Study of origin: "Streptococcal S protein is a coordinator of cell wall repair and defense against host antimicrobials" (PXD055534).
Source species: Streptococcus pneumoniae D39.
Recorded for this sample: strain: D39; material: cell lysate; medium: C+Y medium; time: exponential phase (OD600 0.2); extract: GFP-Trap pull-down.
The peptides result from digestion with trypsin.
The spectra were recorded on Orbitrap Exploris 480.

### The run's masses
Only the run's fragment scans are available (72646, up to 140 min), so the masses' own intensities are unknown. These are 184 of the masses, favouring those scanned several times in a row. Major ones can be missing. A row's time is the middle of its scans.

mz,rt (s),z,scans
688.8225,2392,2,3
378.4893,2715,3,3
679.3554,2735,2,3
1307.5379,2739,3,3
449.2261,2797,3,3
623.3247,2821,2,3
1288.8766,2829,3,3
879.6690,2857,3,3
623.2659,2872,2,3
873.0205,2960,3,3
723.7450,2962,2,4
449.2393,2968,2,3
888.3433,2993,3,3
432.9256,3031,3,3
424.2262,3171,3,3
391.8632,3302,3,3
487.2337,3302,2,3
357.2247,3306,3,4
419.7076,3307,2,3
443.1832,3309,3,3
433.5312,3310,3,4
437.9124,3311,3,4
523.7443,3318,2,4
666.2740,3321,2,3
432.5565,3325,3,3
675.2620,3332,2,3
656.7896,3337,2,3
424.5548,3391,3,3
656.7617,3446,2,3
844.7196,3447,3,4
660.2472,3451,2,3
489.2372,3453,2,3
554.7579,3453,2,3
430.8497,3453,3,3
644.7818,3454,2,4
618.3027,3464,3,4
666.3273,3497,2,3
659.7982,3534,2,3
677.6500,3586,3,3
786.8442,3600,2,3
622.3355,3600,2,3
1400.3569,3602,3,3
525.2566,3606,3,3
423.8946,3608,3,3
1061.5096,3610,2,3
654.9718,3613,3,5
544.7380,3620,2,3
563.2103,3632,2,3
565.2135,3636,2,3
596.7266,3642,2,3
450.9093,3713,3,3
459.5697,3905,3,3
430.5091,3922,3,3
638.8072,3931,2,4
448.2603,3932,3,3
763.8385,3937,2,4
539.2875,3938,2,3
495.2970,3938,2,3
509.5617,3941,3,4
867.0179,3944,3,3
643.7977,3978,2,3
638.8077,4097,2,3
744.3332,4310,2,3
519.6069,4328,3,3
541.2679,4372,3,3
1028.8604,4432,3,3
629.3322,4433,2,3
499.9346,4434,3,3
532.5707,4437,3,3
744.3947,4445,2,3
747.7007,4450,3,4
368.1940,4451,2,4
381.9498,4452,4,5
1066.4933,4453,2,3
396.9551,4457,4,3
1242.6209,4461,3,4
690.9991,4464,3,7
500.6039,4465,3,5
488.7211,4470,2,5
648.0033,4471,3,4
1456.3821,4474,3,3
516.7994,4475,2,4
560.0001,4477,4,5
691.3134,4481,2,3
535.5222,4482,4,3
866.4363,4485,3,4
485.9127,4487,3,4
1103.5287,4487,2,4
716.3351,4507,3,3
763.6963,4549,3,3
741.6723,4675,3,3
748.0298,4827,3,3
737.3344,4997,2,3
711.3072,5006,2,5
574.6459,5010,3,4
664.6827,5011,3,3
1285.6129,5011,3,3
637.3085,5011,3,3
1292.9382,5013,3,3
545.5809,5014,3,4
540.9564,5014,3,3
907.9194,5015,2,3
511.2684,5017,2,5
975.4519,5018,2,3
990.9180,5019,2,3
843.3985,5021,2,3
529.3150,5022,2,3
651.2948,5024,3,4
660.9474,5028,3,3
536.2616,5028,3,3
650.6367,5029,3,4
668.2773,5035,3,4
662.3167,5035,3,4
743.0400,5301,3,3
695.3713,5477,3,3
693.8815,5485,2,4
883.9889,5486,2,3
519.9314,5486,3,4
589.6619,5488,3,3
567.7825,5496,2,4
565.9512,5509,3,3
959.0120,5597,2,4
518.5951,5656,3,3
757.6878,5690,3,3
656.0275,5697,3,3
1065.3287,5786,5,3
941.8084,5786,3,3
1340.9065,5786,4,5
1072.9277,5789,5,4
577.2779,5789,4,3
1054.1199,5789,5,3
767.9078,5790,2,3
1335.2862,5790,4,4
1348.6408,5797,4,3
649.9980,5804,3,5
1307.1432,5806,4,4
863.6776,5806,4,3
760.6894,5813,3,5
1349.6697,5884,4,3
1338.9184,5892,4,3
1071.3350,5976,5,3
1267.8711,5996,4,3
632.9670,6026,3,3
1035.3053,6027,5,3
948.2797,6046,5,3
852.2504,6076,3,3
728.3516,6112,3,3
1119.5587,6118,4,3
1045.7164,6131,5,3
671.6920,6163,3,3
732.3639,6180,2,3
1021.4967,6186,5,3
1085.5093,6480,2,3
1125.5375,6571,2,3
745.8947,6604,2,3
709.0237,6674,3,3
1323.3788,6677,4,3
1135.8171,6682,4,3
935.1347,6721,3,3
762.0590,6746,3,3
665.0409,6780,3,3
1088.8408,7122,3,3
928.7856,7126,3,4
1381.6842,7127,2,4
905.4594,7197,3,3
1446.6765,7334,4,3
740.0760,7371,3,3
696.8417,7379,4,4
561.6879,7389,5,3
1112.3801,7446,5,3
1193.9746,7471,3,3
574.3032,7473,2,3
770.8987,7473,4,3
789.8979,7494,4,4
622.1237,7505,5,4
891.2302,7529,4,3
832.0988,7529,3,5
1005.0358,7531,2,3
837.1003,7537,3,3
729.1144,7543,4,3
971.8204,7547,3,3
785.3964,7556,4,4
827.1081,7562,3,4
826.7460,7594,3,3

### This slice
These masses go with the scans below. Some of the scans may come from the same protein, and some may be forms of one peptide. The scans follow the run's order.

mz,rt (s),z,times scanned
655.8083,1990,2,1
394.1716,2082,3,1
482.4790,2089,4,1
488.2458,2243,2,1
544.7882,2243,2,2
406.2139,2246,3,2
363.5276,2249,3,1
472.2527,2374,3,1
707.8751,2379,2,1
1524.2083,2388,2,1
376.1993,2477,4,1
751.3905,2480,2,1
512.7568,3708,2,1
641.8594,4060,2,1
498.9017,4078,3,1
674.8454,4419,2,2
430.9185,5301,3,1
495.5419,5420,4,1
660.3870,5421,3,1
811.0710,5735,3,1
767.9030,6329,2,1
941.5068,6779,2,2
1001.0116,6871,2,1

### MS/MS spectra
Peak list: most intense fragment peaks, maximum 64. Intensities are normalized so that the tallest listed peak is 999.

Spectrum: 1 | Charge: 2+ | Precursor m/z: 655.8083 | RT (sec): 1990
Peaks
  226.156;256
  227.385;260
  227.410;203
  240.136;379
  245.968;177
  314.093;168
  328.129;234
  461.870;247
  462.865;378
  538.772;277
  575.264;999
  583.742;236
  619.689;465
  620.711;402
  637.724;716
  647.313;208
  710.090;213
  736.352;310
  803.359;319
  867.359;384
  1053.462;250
Peptide call: KEFTETPKDSE (confidence 0.90)
Assigned peaks:
240.136  b(2)-H2O
538.772  b(9)++
575.264  y(5)
736.352  b(6)
1053.462  y(9)

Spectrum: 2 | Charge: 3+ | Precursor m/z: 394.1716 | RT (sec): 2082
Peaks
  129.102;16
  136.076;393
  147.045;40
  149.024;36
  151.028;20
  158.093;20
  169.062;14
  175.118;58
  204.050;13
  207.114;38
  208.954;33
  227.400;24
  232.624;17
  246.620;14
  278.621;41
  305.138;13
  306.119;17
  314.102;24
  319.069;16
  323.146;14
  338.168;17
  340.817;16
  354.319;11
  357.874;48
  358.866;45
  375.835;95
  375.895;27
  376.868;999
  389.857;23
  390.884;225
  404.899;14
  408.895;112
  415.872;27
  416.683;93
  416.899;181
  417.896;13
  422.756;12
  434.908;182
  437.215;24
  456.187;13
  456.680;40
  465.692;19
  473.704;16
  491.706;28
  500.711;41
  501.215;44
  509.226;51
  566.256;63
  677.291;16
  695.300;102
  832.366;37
Peptide call: YANHEEFDR (confidence 0.99)
Assigned peaks:
136.076  imm. Y
158.093  y(1)-NH3
175.118  y(1)
207.114  a(2)
323.146  int(ANH)
416.683  y(6)++
437.215  y(3)
473.704  y(7)++
500.711  y(8)-NH3++
501.215  y(8)-NH3++ 13C
509.226  y(8)++
566.256  y(4)
677.291  y(5)-H2O
695.300  y(5)
832.366  y(6)

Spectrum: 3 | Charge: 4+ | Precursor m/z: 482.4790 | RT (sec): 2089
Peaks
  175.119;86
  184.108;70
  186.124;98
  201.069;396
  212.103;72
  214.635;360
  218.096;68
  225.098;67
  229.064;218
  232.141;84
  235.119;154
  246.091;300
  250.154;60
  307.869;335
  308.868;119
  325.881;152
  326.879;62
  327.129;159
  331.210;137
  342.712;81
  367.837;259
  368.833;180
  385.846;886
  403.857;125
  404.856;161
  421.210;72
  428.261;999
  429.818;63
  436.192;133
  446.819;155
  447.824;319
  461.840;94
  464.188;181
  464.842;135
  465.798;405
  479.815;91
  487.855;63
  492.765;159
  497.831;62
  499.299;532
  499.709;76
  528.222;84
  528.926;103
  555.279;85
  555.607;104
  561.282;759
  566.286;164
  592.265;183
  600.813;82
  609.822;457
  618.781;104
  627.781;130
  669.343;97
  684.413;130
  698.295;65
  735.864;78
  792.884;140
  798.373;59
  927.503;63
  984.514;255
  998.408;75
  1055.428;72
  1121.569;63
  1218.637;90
Peptide call: unassigned

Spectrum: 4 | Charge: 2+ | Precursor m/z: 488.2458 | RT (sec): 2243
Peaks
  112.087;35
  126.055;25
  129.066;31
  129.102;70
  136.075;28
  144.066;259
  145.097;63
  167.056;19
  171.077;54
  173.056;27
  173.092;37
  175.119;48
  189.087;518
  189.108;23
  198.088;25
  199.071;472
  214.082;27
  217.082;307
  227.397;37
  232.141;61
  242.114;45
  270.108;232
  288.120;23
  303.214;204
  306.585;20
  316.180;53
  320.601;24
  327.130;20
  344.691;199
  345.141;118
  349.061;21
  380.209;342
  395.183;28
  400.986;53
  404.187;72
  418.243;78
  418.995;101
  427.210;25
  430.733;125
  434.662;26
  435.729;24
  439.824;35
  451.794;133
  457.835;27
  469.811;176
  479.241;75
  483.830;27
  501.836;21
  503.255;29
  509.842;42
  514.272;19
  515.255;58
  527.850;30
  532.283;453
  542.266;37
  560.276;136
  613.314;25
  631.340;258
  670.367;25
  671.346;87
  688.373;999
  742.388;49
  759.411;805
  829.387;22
Peptide call: DTAGVNDRK (confidence 0.99)
Assigned peaks:
112.087  imm. R-NH3
129.066  int(AG)
129.102  y(1)-H2O
145.097  int(TA-CO)
173.092  int(TA)
189.087  a(2)
199.071  b(2)-H2O
217.082  b(2)
270.108  b(3)-H2O
288.120  b(3)
303.214  y(2)
316.180  y(5)++
327.130  b(4)-H2O
344.691  y(6)++
345.141  b(4)
380.209  y(7)++
418.243  y(3)
430.733  y(8)++
479.241  p-H2O++
514.272  y(4)-H2O
515.255  y(4)-NH3
532.283  y(4)
670.367  y(6)-H2O
671.346  y(6)-NH3
688.373  y(6)
742.388  y(7)-NH3
759.411  y(7)
829.387  b(8)

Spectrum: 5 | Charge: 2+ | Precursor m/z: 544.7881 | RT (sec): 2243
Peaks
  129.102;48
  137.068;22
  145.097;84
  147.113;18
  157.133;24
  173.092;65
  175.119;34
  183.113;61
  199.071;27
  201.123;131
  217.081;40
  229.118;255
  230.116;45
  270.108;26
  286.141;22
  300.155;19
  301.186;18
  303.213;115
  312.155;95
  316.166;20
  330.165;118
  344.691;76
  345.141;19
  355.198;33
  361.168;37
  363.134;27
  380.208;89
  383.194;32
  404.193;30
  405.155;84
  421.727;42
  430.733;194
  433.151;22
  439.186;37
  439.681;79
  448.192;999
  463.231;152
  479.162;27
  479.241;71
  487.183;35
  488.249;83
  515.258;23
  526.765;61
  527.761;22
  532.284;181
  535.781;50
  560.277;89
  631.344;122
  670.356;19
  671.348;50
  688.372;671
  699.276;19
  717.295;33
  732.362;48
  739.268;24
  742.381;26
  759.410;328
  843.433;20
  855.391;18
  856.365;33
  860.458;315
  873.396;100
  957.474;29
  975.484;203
Compared with scan 4, the neutral mass is about 113.08 Da heavier. Recurring here: scan 4's y(2), y(4), y(6), y(6)++, y(7), y(7)++ and y(8)++. Shifted by that mass: that scan's b(2) to 330.165 (b(3) here).
Peptide call: LDTAGVNDRK (confidence 0.99)
Assigned peaks:
129.102  y(1)-H2O
145.097  int(TA-CO)
147.113  y(1)
173.092  int(TA)
199.071  int(DT-H2O)
201.123  a(2)
217.081  int(DT)
229.118  b(2)
303.213  y(2)
312.155  b(3)-H2O
330.165  b(3)
344.691  y(6)++
345.141  int(DTAG)
380.208  y(7)++
383.194  b(4)-H2O
421.727  y(8)-H2O++
430.733  y(8)++
479.241  y(9)-H2O++
488.249  y(9)++
515.258  y(4)-NH3
532.284  y(4)
535.781  p-H2O++
631.344  y(5)
670.356  y(6)-H2O
688.372  y(6)
742.381  y(7)-NH3
759.410  y(7)
843.433  y(8)-NH3
860.458  y(8)
957.474  y(9)-H2O
975.484  y(9)

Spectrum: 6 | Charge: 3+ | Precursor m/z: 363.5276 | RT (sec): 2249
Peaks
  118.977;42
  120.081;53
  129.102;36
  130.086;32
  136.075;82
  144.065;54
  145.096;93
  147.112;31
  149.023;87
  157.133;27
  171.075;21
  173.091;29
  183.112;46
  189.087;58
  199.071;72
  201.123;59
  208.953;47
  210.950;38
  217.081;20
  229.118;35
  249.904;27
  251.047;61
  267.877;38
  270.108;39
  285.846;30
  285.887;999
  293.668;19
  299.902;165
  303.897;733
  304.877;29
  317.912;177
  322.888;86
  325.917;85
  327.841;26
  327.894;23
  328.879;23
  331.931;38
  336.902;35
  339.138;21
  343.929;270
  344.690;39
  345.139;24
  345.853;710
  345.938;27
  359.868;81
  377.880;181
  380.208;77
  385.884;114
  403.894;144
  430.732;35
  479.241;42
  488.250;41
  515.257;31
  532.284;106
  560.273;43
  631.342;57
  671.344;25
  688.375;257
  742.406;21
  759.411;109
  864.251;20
Same neutral mass as scan 5, in a different charge state and at about the same time. Shared peaks include that scan's y(4), y(5), y(6), y(6)++, y(7), y(7)++, y(8)++ and y(9)++.
Peptide call: LDTAGVNDRK (confidence 0.99)
Assigned peaks:
129.102  y(1)-H2O
130.086  y(1)-NH3
147.112  y(1)
201.123  a(2)
229.118  b(2)
344.690  y(6)++
380.208  y(7)++
430.732  y(8)++
479.241  y(9)-H2O++
488.250  y(9)++
515.257  y(4)-NH3
532.284  y(4)
631.342  y(5)
671.344  b(7)
688.375  y(6)
759.411  y(7)

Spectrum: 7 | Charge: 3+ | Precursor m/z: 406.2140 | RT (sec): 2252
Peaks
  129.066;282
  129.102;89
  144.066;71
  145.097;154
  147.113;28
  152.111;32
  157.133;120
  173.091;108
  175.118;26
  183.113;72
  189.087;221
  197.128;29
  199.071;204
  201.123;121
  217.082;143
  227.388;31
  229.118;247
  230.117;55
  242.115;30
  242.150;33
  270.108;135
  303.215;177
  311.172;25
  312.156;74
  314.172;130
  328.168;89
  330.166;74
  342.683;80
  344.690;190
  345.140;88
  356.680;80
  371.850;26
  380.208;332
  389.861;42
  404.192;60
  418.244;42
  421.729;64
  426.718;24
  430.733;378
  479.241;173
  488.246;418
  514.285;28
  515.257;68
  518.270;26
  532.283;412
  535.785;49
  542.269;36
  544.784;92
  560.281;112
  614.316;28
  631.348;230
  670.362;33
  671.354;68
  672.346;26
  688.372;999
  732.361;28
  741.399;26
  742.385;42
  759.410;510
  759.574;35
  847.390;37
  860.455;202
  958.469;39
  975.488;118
Relative to scan 5, this peptide measures about 128.06 Da heavier. Recurring here: that scan's y(6), y(6)++, y(7), y(7)++, y(8), y(8)++, y(9) and y(9)++.
Peptide call: GALDTAGVNDRK (confidence 0.99)
Assigned peaks:
129.066  b(2)
129.102  y(1)-H2O
145.097  int(TA-CO)
147.113  y(1)
152.111  y(2)++
173.091  int(TA)
189.087  int(DT-CO)
199.071  int(DT-H2O)
201.123  int(LD-CO)
217.082  int(DT)
229.118  int(LD)
242.150  b(3)
303.215  y(2)
312.156  int(LDT-H2O)
330.166  int(LDT)
344.690  y(6)++
345.140  int(DTAG)
380.208  y(7)++
418.244  y(3)
421.729  y(8)-H2O++
430.733  y(8)++
479.241  y(9)-H2O++
488.246  y(9)++
515.257  y(4)-NH3
532.283  y(4)
535.785  y(10)-H2O++
544.784  y(10)++
631.348  y(5)
670.362  y(6)-H2O
671.354  y(6)-NH3
688.372  y(6)
741.399  y(7)-H2O
742.385  y(7)-NH3
759.410  y(7)
860.455  y(8)
975.488  y(9)

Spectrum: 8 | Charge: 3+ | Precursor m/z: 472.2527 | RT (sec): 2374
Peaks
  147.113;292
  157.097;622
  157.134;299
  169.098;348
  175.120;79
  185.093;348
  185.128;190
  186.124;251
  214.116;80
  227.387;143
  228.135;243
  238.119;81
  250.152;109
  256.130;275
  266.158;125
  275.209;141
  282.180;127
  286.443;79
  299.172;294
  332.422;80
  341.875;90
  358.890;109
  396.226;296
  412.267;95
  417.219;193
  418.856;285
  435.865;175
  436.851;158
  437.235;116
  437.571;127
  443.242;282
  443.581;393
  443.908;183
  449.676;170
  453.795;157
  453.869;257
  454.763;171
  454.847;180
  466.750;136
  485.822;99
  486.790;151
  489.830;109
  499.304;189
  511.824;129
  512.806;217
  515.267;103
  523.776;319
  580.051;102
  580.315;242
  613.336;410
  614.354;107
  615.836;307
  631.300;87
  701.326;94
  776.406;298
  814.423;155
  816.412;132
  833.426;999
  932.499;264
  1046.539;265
Peptide call: SPALNVGYNSHKK (confidence 0.99)
Assigned peaks:
147.113  y(1)
157.097  a(2)
157.134  int(AL-CO)
169.098  int(PA)
185.093  b(2)
185.128  int(AL)
228.135  a(3)
238.119  b(3)-H2O
250.152  y(4)++
256.130  b(3)
275.209  y(2)
282.180  int(PAL)
299.172  int(ALN)
396.226  int(PALN)
412.267  y(3)
417.219  y(7)++
443.242  y(12)+++
466.750  y(8)++
499.304  y(4)
515.267  y(9)-NH3++
523.776  y(9)++
580.315  y(10)++
613.336  y(5)
615.836  y(11)++
776.406  y(6)
816.412  y(7)-NH3
833.426  y(7)
932.499  y(8)
1046.539  y(9)

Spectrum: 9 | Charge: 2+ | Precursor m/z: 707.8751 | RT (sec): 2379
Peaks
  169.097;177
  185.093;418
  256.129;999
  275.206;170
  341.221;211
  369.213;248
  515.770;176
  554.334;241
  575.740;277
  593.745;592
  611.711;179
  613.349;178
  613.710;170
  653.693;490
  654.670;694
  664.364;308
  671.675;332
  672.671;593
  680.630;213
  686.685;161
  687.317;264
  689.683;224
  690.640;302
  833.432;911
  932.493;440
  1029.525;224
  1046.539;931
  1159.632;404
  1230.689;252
Same neutral mass as scan 8, at another charge and at about the same time. Shared peaks include scan 8's b(2), b(3), y(2), y(5), y(7), y(8) and y(9).
Peptide call: SPALNVGYNSHKK (confidence 0.99)
Assigned peaks:
169.097  int(PA)
185.093  b(2)
256.129  b(3)
275.206  y(2)
341.221  a(4)
369.213  b(4)
613.349  y(5)
664.364  y(12)++
833.432  y(7)
932.493  y(8)
1029.525  y(9)-NH3
1046.539  y(9)
1159.632  y(10)

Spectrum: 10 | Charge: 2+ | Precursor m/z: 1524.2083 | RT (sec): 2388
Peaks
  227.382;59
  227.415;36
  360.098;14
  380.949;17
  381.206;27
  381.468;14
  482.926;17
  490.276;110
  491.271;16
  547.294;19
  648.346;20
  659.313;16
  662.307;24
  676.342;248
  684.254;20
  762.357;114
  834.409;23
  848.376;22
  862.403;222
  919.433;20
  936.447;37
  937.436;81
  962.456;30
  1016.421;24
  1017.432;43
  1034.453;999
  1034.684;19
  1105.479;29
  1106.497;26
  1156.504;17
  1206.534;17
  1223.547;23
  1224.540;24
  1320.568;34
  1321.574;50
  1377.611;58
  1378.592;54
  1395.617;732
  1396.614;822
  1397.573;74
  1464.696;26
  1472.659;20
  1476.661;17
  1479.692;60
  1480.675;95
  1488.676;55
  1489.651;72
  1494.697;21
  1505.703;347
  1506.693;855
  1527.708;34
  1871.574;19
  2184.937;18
Peptide call: no peptide assigned

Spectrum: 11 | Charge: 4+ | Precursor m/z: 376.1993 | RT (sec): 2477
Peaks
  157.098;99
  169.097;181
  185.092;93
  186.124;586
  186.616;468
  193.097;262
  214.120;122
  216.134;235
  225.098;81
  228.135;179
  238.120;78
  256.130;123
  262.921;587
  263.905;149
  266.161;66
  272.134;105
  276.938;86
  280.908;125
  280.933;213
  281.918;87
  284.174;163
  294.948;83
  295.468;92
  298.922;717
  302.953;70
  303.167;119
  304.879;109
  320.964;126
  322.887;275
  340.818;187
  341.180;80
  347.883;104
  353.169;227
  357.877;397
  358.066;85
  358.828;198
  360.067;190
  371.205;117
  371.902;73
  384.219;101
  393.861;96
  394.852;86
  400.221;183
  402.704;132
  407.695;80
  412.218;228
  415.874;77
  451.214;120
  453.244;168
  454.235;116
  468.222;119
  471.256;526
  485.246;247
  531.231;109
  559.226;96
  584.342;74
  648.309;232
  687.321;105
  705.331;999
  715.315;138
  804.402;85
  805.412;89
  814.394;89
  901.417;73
Peptide call: SKSPALNVGYNSHK (confidence 0.99)
Assigned peaks:
216.134  b(2)
238.120  int(SPA-H2O)
256.130  int(SPA)
266.161  y(2)-H2O
284.174  y(2)
303.167  b(3)
341.180  b(7)-NH3++
353.169  y(6)++
371.205  y(3)
400.221  b(4)
402.704  y(7)++
451.214  y(8)-NH3++
453.244  b(5)-H2O
454.235  b(5)-NH3
468.222  y(4)-NH3
471.256  b(5)
485.246  y(4)
584.342  b(6)
648.309  y(5)
687.321  y(6)-H2O
705.331  y(6)
804.402  y(7)
805.412  y(7) 13C
901.417  y(8)-NH3

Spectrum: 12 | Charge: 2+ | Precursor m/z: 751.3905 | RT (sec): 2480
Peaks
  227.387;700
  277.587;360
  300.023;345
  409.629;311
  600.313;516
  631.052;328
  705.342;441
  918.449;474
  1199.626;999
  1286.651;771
Peptide call: SKSPALNVGYNSHK (confidence 0.90)
Assigned peaks:
600.313  y(11)++
705.342  y(6)
918.449  y(8)
1199.626  y(11)
1286.651  y(12)

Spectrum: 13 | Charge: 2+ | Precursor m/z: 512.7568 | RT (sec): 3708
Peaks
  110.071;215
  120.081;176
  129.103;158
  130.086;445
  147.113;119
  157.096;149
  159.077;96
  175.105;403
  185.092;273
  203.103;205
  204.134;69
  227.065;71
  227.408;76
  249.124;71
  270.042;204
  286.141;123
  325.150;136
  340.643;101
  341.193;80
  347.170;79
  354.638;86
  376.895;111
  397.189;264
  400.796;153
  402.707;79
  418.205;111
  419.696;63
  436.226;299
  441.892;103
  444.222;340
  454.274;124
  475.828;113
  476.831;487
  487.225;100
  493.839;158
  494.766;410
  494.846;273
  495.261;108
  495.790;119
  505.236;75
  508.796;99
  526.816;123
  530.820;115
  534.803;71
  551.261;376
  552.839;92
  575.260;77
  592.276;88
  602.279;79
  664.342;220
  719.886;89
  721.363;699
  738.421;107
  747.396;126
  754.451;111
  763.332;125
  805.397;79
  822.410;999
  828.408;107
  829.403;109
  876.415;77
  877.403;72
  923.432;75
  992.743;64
Peptide call: TTTGLDFNR (confidence 0.99)
Assigned peaks:
120.081  imm. F
175.105  a(2)
185.092  b(2)-H2O
203.103  b(2)
286.141  b(3)-H2O
402.707  y(7)-H2O++
436.226  y(3)
551.261  y(4)
664.342  y(5)
721.363  y(6)
822.410  y(7)

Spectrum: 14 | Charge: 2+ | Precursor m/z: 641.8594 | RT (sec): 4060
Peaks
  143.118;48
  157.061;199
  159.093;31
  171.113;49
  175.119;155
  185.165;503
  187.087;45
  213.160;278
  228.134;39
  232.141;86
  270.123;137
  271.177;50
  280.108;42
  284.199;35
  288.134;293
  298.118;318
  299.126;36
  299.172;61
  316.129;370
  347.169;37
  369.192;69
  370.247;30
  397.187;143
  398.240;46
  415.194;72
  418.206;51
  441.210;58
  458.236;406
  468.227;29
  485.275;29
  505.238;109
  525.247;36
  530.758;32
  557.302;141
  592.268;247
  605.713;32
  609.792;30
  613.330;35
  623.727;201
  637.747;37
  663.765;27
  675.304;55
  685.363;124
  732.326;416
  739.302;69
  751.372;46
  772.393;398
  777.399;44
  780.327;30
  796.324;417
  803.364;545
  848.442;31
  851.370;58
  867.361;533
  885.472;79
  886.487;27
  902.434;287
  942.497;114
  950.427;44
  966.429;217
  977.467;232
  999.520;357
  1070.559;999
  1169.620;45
Peptide call: IVAGGLSQVPEGR (confidence 0.99)
Assigned peaks:
175.119  y(1)
185.165  a(2)
213.160  b(2)
228.134  int(VAG)
232.141  y(2)
284.199  b(3)
299.172  int(AGGL)
370.247  a(5)
398.240  b(5)
441.210  y(4)-NH3
458.236  y(4)
557.302  y(5)
685.363  y(6)
772.393  y(7)
885.472  y(8)
942.497  y(9)
999.520  y(10)
1070.559  y(11)
1169.620  y(12)

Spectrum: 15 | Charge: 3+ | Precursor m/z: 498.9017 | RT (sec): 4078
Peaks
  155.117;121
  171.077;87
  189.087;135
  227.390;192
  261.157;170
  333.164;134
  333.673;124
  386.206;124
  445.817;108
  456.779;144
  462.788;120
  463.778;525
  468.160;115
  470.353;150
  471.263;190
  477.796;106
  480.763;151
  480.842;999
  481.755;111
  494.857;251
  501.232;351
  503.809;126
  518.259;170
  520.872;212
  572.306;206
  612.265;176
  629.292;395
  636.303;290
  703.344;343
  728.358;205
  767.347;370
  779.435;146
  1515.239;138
Peptide call: KGEADQVMDM[+15.9949]LGGK (confidence 0.90)
Assigned peaks:
261.157  y(3)
386.206  b(4)
501.232  b(5)
572.306  y(6)-CH4SO
612.265  b(6)-NH3
629.292  b(6)
636.303  y(6)
703.344  y(7)-CH4SO
728.358  b(7)
767.347  y(7)

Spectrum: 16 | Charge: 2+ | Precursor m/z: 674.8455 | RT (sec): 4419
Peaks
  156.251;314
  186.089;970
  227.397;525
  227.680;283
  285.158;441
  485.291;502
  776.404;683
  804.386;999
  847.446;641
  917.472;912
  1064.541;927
Peptide call: GQVFLSDEQVAR (confidence 0.90)
Assigned peaks:
186.089  b(2)
285.158  b(3)
804.386  y(7)
917.472  y(8)
1064.541  y(9)

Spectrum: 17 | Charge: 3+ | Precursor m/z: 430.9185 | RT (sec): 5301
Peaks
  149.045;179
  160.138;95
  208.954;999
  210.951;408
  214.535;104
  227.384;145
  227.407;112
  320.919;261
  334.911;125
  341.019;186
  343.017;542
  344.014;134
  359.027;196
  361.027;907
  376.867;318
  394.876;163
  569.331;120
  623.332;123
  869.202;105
Peptide call: IREIGVFSELK (confidence 0.60)
Assigned peaks:
569.331  b(5)
623.332  y(5)

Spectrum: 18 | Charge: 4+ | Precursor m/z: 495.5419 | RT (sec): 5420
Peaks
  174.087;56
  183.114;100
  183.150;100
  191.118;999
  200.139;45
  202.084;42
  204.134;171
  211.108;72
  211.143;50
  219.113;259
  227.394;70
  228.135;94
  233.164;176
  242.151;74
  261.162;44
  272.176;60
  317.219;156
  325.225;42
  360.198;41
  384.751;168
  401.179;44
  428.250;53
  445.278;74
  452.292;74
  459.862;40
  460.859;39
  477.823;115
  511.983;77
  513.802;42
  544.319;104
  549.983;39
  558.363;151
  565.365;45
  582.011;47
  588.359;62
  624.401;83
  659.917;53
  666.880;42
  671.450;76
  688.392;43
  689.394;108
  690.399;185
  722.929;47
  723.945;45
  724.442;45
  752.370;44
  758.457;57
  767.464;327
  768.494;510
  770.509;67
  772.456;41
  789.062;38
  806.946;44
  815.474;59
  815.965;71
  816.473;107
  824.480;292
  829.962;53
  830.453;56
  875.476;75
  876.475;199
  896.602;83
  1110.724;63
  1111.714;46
Peptide call: AFLNSQAHTLKPIIQIGK (confidence 0.99)
Assigned peaks:
174.087  int(NS-CO)
183.150  int(PI-CO)
191.118  a(2)
200.139  int(LN-CO)
202.084  int(NS)
204.134  y(2)
211.143  int(PI)
219.113  b(2)
228.135  int(LN)
233.164  int(FL-CO)
242.151  int(IQ)
261.162  int(FL)
317.219  y(3)
384.751  y(7)++
401.179  int(NSQA)
428.250  y(4)-NH3
445.278  y(4)
511.983  y(14)+++
549.983  y(15)+++
558.363  y(5)
624.401  y(11)++
659.917  y(12)++
671.450  y(6)
723.945  y(13)++
724.442  y(13)++ 13C
758.457  y(14)-H2O++
767.464  y(14)++
768.494  y(7)
815.474  y(15)-H2O++
815.965  y(15)-NH3++
816.473  y(15)-NH3++ 13C
824.480  y(15)++
896.602  y(8)
1110.724  y(10)

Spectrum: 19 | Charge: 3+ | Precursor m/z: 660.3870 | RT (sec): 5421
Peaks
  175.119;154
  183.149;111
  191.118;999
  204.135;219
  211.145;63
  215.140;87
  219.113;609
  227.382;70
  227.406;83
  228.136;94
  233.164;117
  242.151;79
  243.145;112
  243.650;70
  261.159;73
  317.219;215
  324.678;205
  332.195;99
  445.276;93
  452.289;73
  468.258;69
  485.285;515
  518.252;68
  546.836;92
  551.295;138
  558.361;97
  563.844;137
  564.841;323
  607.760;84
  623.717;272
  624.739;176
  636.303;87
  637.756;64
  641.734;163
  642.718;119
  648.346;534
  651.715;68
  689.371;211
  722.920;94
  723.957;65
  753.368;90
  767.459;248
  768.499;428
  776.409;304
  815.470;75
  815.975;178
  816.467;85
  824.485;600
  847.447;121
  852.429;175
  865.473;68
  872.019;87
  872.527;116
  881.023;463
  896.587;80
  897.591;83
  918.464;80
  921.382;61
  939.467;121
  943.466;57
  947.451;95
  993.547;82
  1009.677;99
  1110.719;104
Same neutral mass as scan 18, at another charge and at about the same time. Shared peaks include scan 18's y(3), y(4), y(5), y(7), y(8), y(10), y(14)++ and y(15)++.
Peptide call: AFLNSQAHTLKPIIQIGK (confidence 0.99)
Assigned peaks:
183.149  int(PI-CO)
191.118  a(2)
204.135  y(2)
211.145  int(PI)
215.140  int(TL)
219.113  b(2)
228.136  int(LN)
233.164  int(FL-CO)
242.151  int(IQ)
261.159  int(FL)
317.219  y(3)
332.195  b(3)
445.276  y(4)
452.289  int(PIIQ)
558.361  y(5)
767.459  y(14)++
768.499  y(7)
815.470  y(15)-H2O++
815.975  y(15)-NH3++
824.485  y(15)++
872.019  y(16)-H2O++
872.527  y(16)-H2O++ 13C
881.023  y(16)++
896.587  y(8)
897.591  y(8) 13C
1009.677  y(9)
1110.719  y(10)

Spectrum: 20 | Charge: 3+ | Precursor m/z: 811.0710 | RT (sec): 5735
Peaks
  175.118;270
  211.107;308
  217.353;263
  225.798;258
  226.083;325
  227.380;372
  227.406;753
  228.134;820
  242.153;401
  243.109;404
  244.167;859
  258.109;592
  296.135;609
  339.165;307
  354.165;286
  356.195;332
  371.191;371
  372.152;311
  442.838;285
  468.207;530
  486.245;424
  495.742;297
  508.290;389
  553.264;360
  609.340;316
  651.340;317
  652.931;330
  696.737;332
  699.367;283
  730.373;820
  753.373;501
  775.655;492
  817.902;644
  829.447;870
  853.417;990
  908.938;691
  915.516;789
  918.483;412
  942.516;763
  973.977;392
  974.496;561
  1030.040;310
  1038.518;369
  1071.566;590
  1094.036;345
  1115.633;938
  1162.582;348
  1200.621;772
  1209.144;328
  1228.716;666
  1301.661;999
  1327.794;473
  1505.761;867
Peptide call: LNQELQAEGFTEEIVNDKEPK (confidence 0.99)
Assigned peaks:
211.107  b(2)-NH3
228.134  b(2)
242.153  y(4)-H2O++
243.109  int(NQ)
244.167  y(2)
258.109  int(QE)
339.165  b(3)-NH3
356.195  b(3)
371.191  int(QEL)
372.152  int(NQE)
468.207  b(4)-NH3
651.340  y(11)++
730.373  y(6)
753.373  y(13)++
817.902  y(14)++
829.447  y(7)
853.417  y(15)++
908.938  y(16)-NH3++
942.516  y(8)
973.977  y(17)++
1038.518  y(18)++
1071.566  y(9)
1094.036  y(19)-NH3++
1200.621  y(10)
1301.661  y(11)
1505.761  y(13)

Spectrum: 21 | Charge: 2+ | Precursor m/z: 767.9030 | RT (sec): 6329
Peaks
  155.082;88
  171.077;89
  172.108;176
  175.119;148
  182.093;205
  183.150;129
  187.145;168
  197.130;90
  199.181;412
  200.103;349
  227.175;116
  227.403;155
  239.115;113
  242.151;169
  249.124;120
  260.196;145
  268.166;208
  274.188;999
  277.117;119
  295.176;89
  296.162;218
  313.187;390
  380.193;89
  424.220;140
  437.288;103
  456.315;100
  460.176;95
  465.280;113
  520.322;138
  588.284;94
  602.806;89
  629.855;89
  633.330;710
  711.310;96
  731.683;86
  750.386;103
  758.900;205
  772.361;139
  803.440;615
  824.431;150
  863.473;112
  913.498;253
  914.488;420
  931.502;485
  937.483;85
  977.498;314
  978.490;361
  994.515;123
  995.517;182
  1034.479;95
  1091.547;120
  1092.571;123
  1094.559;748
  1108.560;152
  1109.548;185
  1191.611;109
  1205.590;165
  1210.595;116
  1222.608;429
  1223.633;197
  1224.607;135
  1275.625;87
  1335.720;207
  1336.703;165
Peptide call: QAIQYQGLPFDVR (confidence 0.99)
Assigned peaks:
172.108  a(2)
175.119  y(1)
182.093  b(2)-H2O
200.103  b(2)
242.151  int(IQ)
268.166  int(GLP)
274.188  y(2)
295.176  b(3)-H2O
296.162  b(3)-NH3
313.187  b(3)
424.220  b(4)-NH3
602.806  y(10)-H2O++
633.330  y(5)
758.900  p-H2O++
772.361  b(7)-NH3
803.440  y(7)
913.498  y(8)-H2O
931.502  y(8)
1094.559  y(9)
1205.590  y(10)-NH3
1222.608  y(10)
1335.720  y(11)

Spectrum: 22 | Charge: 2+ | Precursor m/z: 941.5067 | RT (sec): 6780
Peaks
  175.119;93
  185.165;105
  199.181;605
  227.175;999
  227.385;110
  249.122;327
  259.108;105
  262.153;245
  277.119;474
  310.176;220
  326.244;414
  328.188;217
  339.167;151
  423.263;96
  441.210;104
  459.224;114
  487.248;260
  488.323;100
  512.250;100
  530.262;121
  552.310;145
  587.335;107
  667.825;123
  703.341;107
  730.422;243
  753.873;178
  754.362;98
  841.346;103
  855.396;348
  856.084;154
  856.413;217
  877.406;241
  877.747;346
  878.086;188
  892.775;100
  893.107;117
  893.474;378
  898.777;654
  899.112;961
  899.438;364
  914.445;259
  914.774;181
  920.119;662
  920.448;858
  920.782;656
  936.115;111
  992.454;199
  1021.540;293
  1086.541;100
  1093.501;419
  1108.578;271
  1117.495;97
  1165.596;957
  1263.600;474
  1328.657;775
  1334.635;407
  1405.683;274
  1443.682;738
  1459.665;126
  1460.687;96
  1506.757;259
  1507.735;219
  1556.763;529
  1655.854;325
Peptide call: IIVLDYGSQYNQLISR (confidence 0.99)
Assigned peaks:
175.119  y(1)
199.181  a(2)
227.175  b(2)
262.153  y(2)
326.244  b(3)
328.188  int(VLD)
488.323  y(4)
730.422  y(6)
893.474  y(7)
1021.540  y(8)
1108.578  y(9)
1165.596  y(10)
1328.657  y(11)
1443.682  y(12)
1556.763  y(13)
1655.854  y(14)

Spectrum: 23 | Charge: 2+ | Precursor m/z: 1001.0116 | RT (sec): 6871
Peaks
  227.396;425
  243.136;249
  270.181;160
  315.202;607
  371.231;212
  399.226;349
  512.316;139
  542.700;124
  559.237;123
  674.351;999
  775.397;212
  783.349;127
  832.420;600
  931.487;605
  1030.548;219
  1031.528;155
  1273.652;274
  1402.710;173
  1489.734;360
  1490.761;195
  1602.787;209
Peptide call: GVLELSEDQVVGTPFDPAK (confidence 0.99)
Assigned peaks:
243.136  int(LE)
270.181  b(3)
315.202  y(3)
371.231  a(4)
399.226  b(4)
512.316  b(5)
674.351  y(6)
775.397  y(7)
832.420  y(8)
931.487  y(9)
1030.548  y(10)
1273.652  y(12)
1402.710  y(13)
1489.734  y(14)
1602.787  y(15)

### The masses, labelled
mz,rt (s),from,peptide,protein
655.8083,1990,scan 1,KEFTETPKDSE,pnp
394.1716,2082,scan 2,YANHEEFDR,pnp
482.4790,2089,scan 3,unknown,-
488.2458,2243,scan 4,DTAGVNDRK,rpsL
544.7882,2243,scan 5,LDTAGVNDRK,rpsL
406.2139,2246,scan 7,GALDTAGVNDRK,rpsL
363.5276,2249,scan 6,LDTAGVNDRK,rpsL
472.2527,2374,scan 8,SPALNVGYNSHKK,rpsL
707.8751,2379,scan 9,SPALNVGYNSHKK,rpsL
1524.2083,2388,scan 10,unknown,-
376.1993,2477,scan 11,SKSPALNVGYNSHK,rpsL
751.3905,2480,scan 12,SKSPALNVGYNSHK,rpsL
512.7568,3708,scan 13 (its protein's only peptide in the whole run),TTTGLDFNR,radA (rests on one peptide)
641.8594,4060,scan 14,IVAGGLSQVPEGR,livF
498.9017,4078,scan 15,KGEADQVMDM[+15.9949]LGGK,guaA
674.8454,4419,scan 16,GQVFLSDEQVAR,tRNA-binding domain-containing protein (A0A0H2ZLZ0)
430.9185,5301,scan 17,IREIGVFSELK (uncertain),"guaA, if the peptide is right"
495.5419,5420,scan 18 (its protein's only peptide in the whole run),AFLNSQAHTLKPIIQIGK,CRM domain-containing protein (A0A0H2ZMV6) (rests on one peptide)
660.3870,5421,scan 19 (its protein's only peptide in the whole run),AFLNSQAHTLKPIIQIGK,CRM domain-containing protein (A0A0H2ZMV6) (rests on one peptide)
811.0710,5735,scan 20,LNQELQAEGFTEEIVNDKEPK,tRNA-binding domain-containing protein (A0A0H2ZLZ0)
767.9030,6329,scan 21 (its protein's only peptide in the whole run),QAIQYQGLPFDVR,"Addiction module antitoxin, RelB/DinJ family protein, putative (A0A0H2ZQG1) (rests on one peptide)"
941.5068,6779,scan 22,IIVLDYGSQYNQLISR,guaA
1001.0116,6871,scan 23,GVLELSEDQVVGTPFDPAK,tRNA-binding domain-containing protein (A0A0H2ZLZ0)

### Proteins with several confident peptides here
- Scans 1 and 2: 2 peptides of Polyribonucleotide nucleotidyltransferase (pnp, Q04LT4). These scans cover residues 283-291 and 727-737 of its 737 residues.
- Scans 4, 5, 6, 7, 8, 9, 11 and 12: 5 peptides of Small ribosomal subunit protein uS12 (rpsL, Q04MH9). These scans cover residues 19-33 and 113-124 of its 137 residues.
- Scans 15 and 22: 2 peptides of GMP synthase [glutamine-hydrolyzing] (guaA, Q04JQ8). These scans cover residues 14-29 and 265-278 of its 520 residues. Scan 17 may belong here too.
- Scans 16, 20 and 23: 3 peptides of tRNA-binding domain-containing protein (SPD_1713, A0A0H2ZLZ0). These scans cover residues 63-95 and 186-204 of its 208 residues.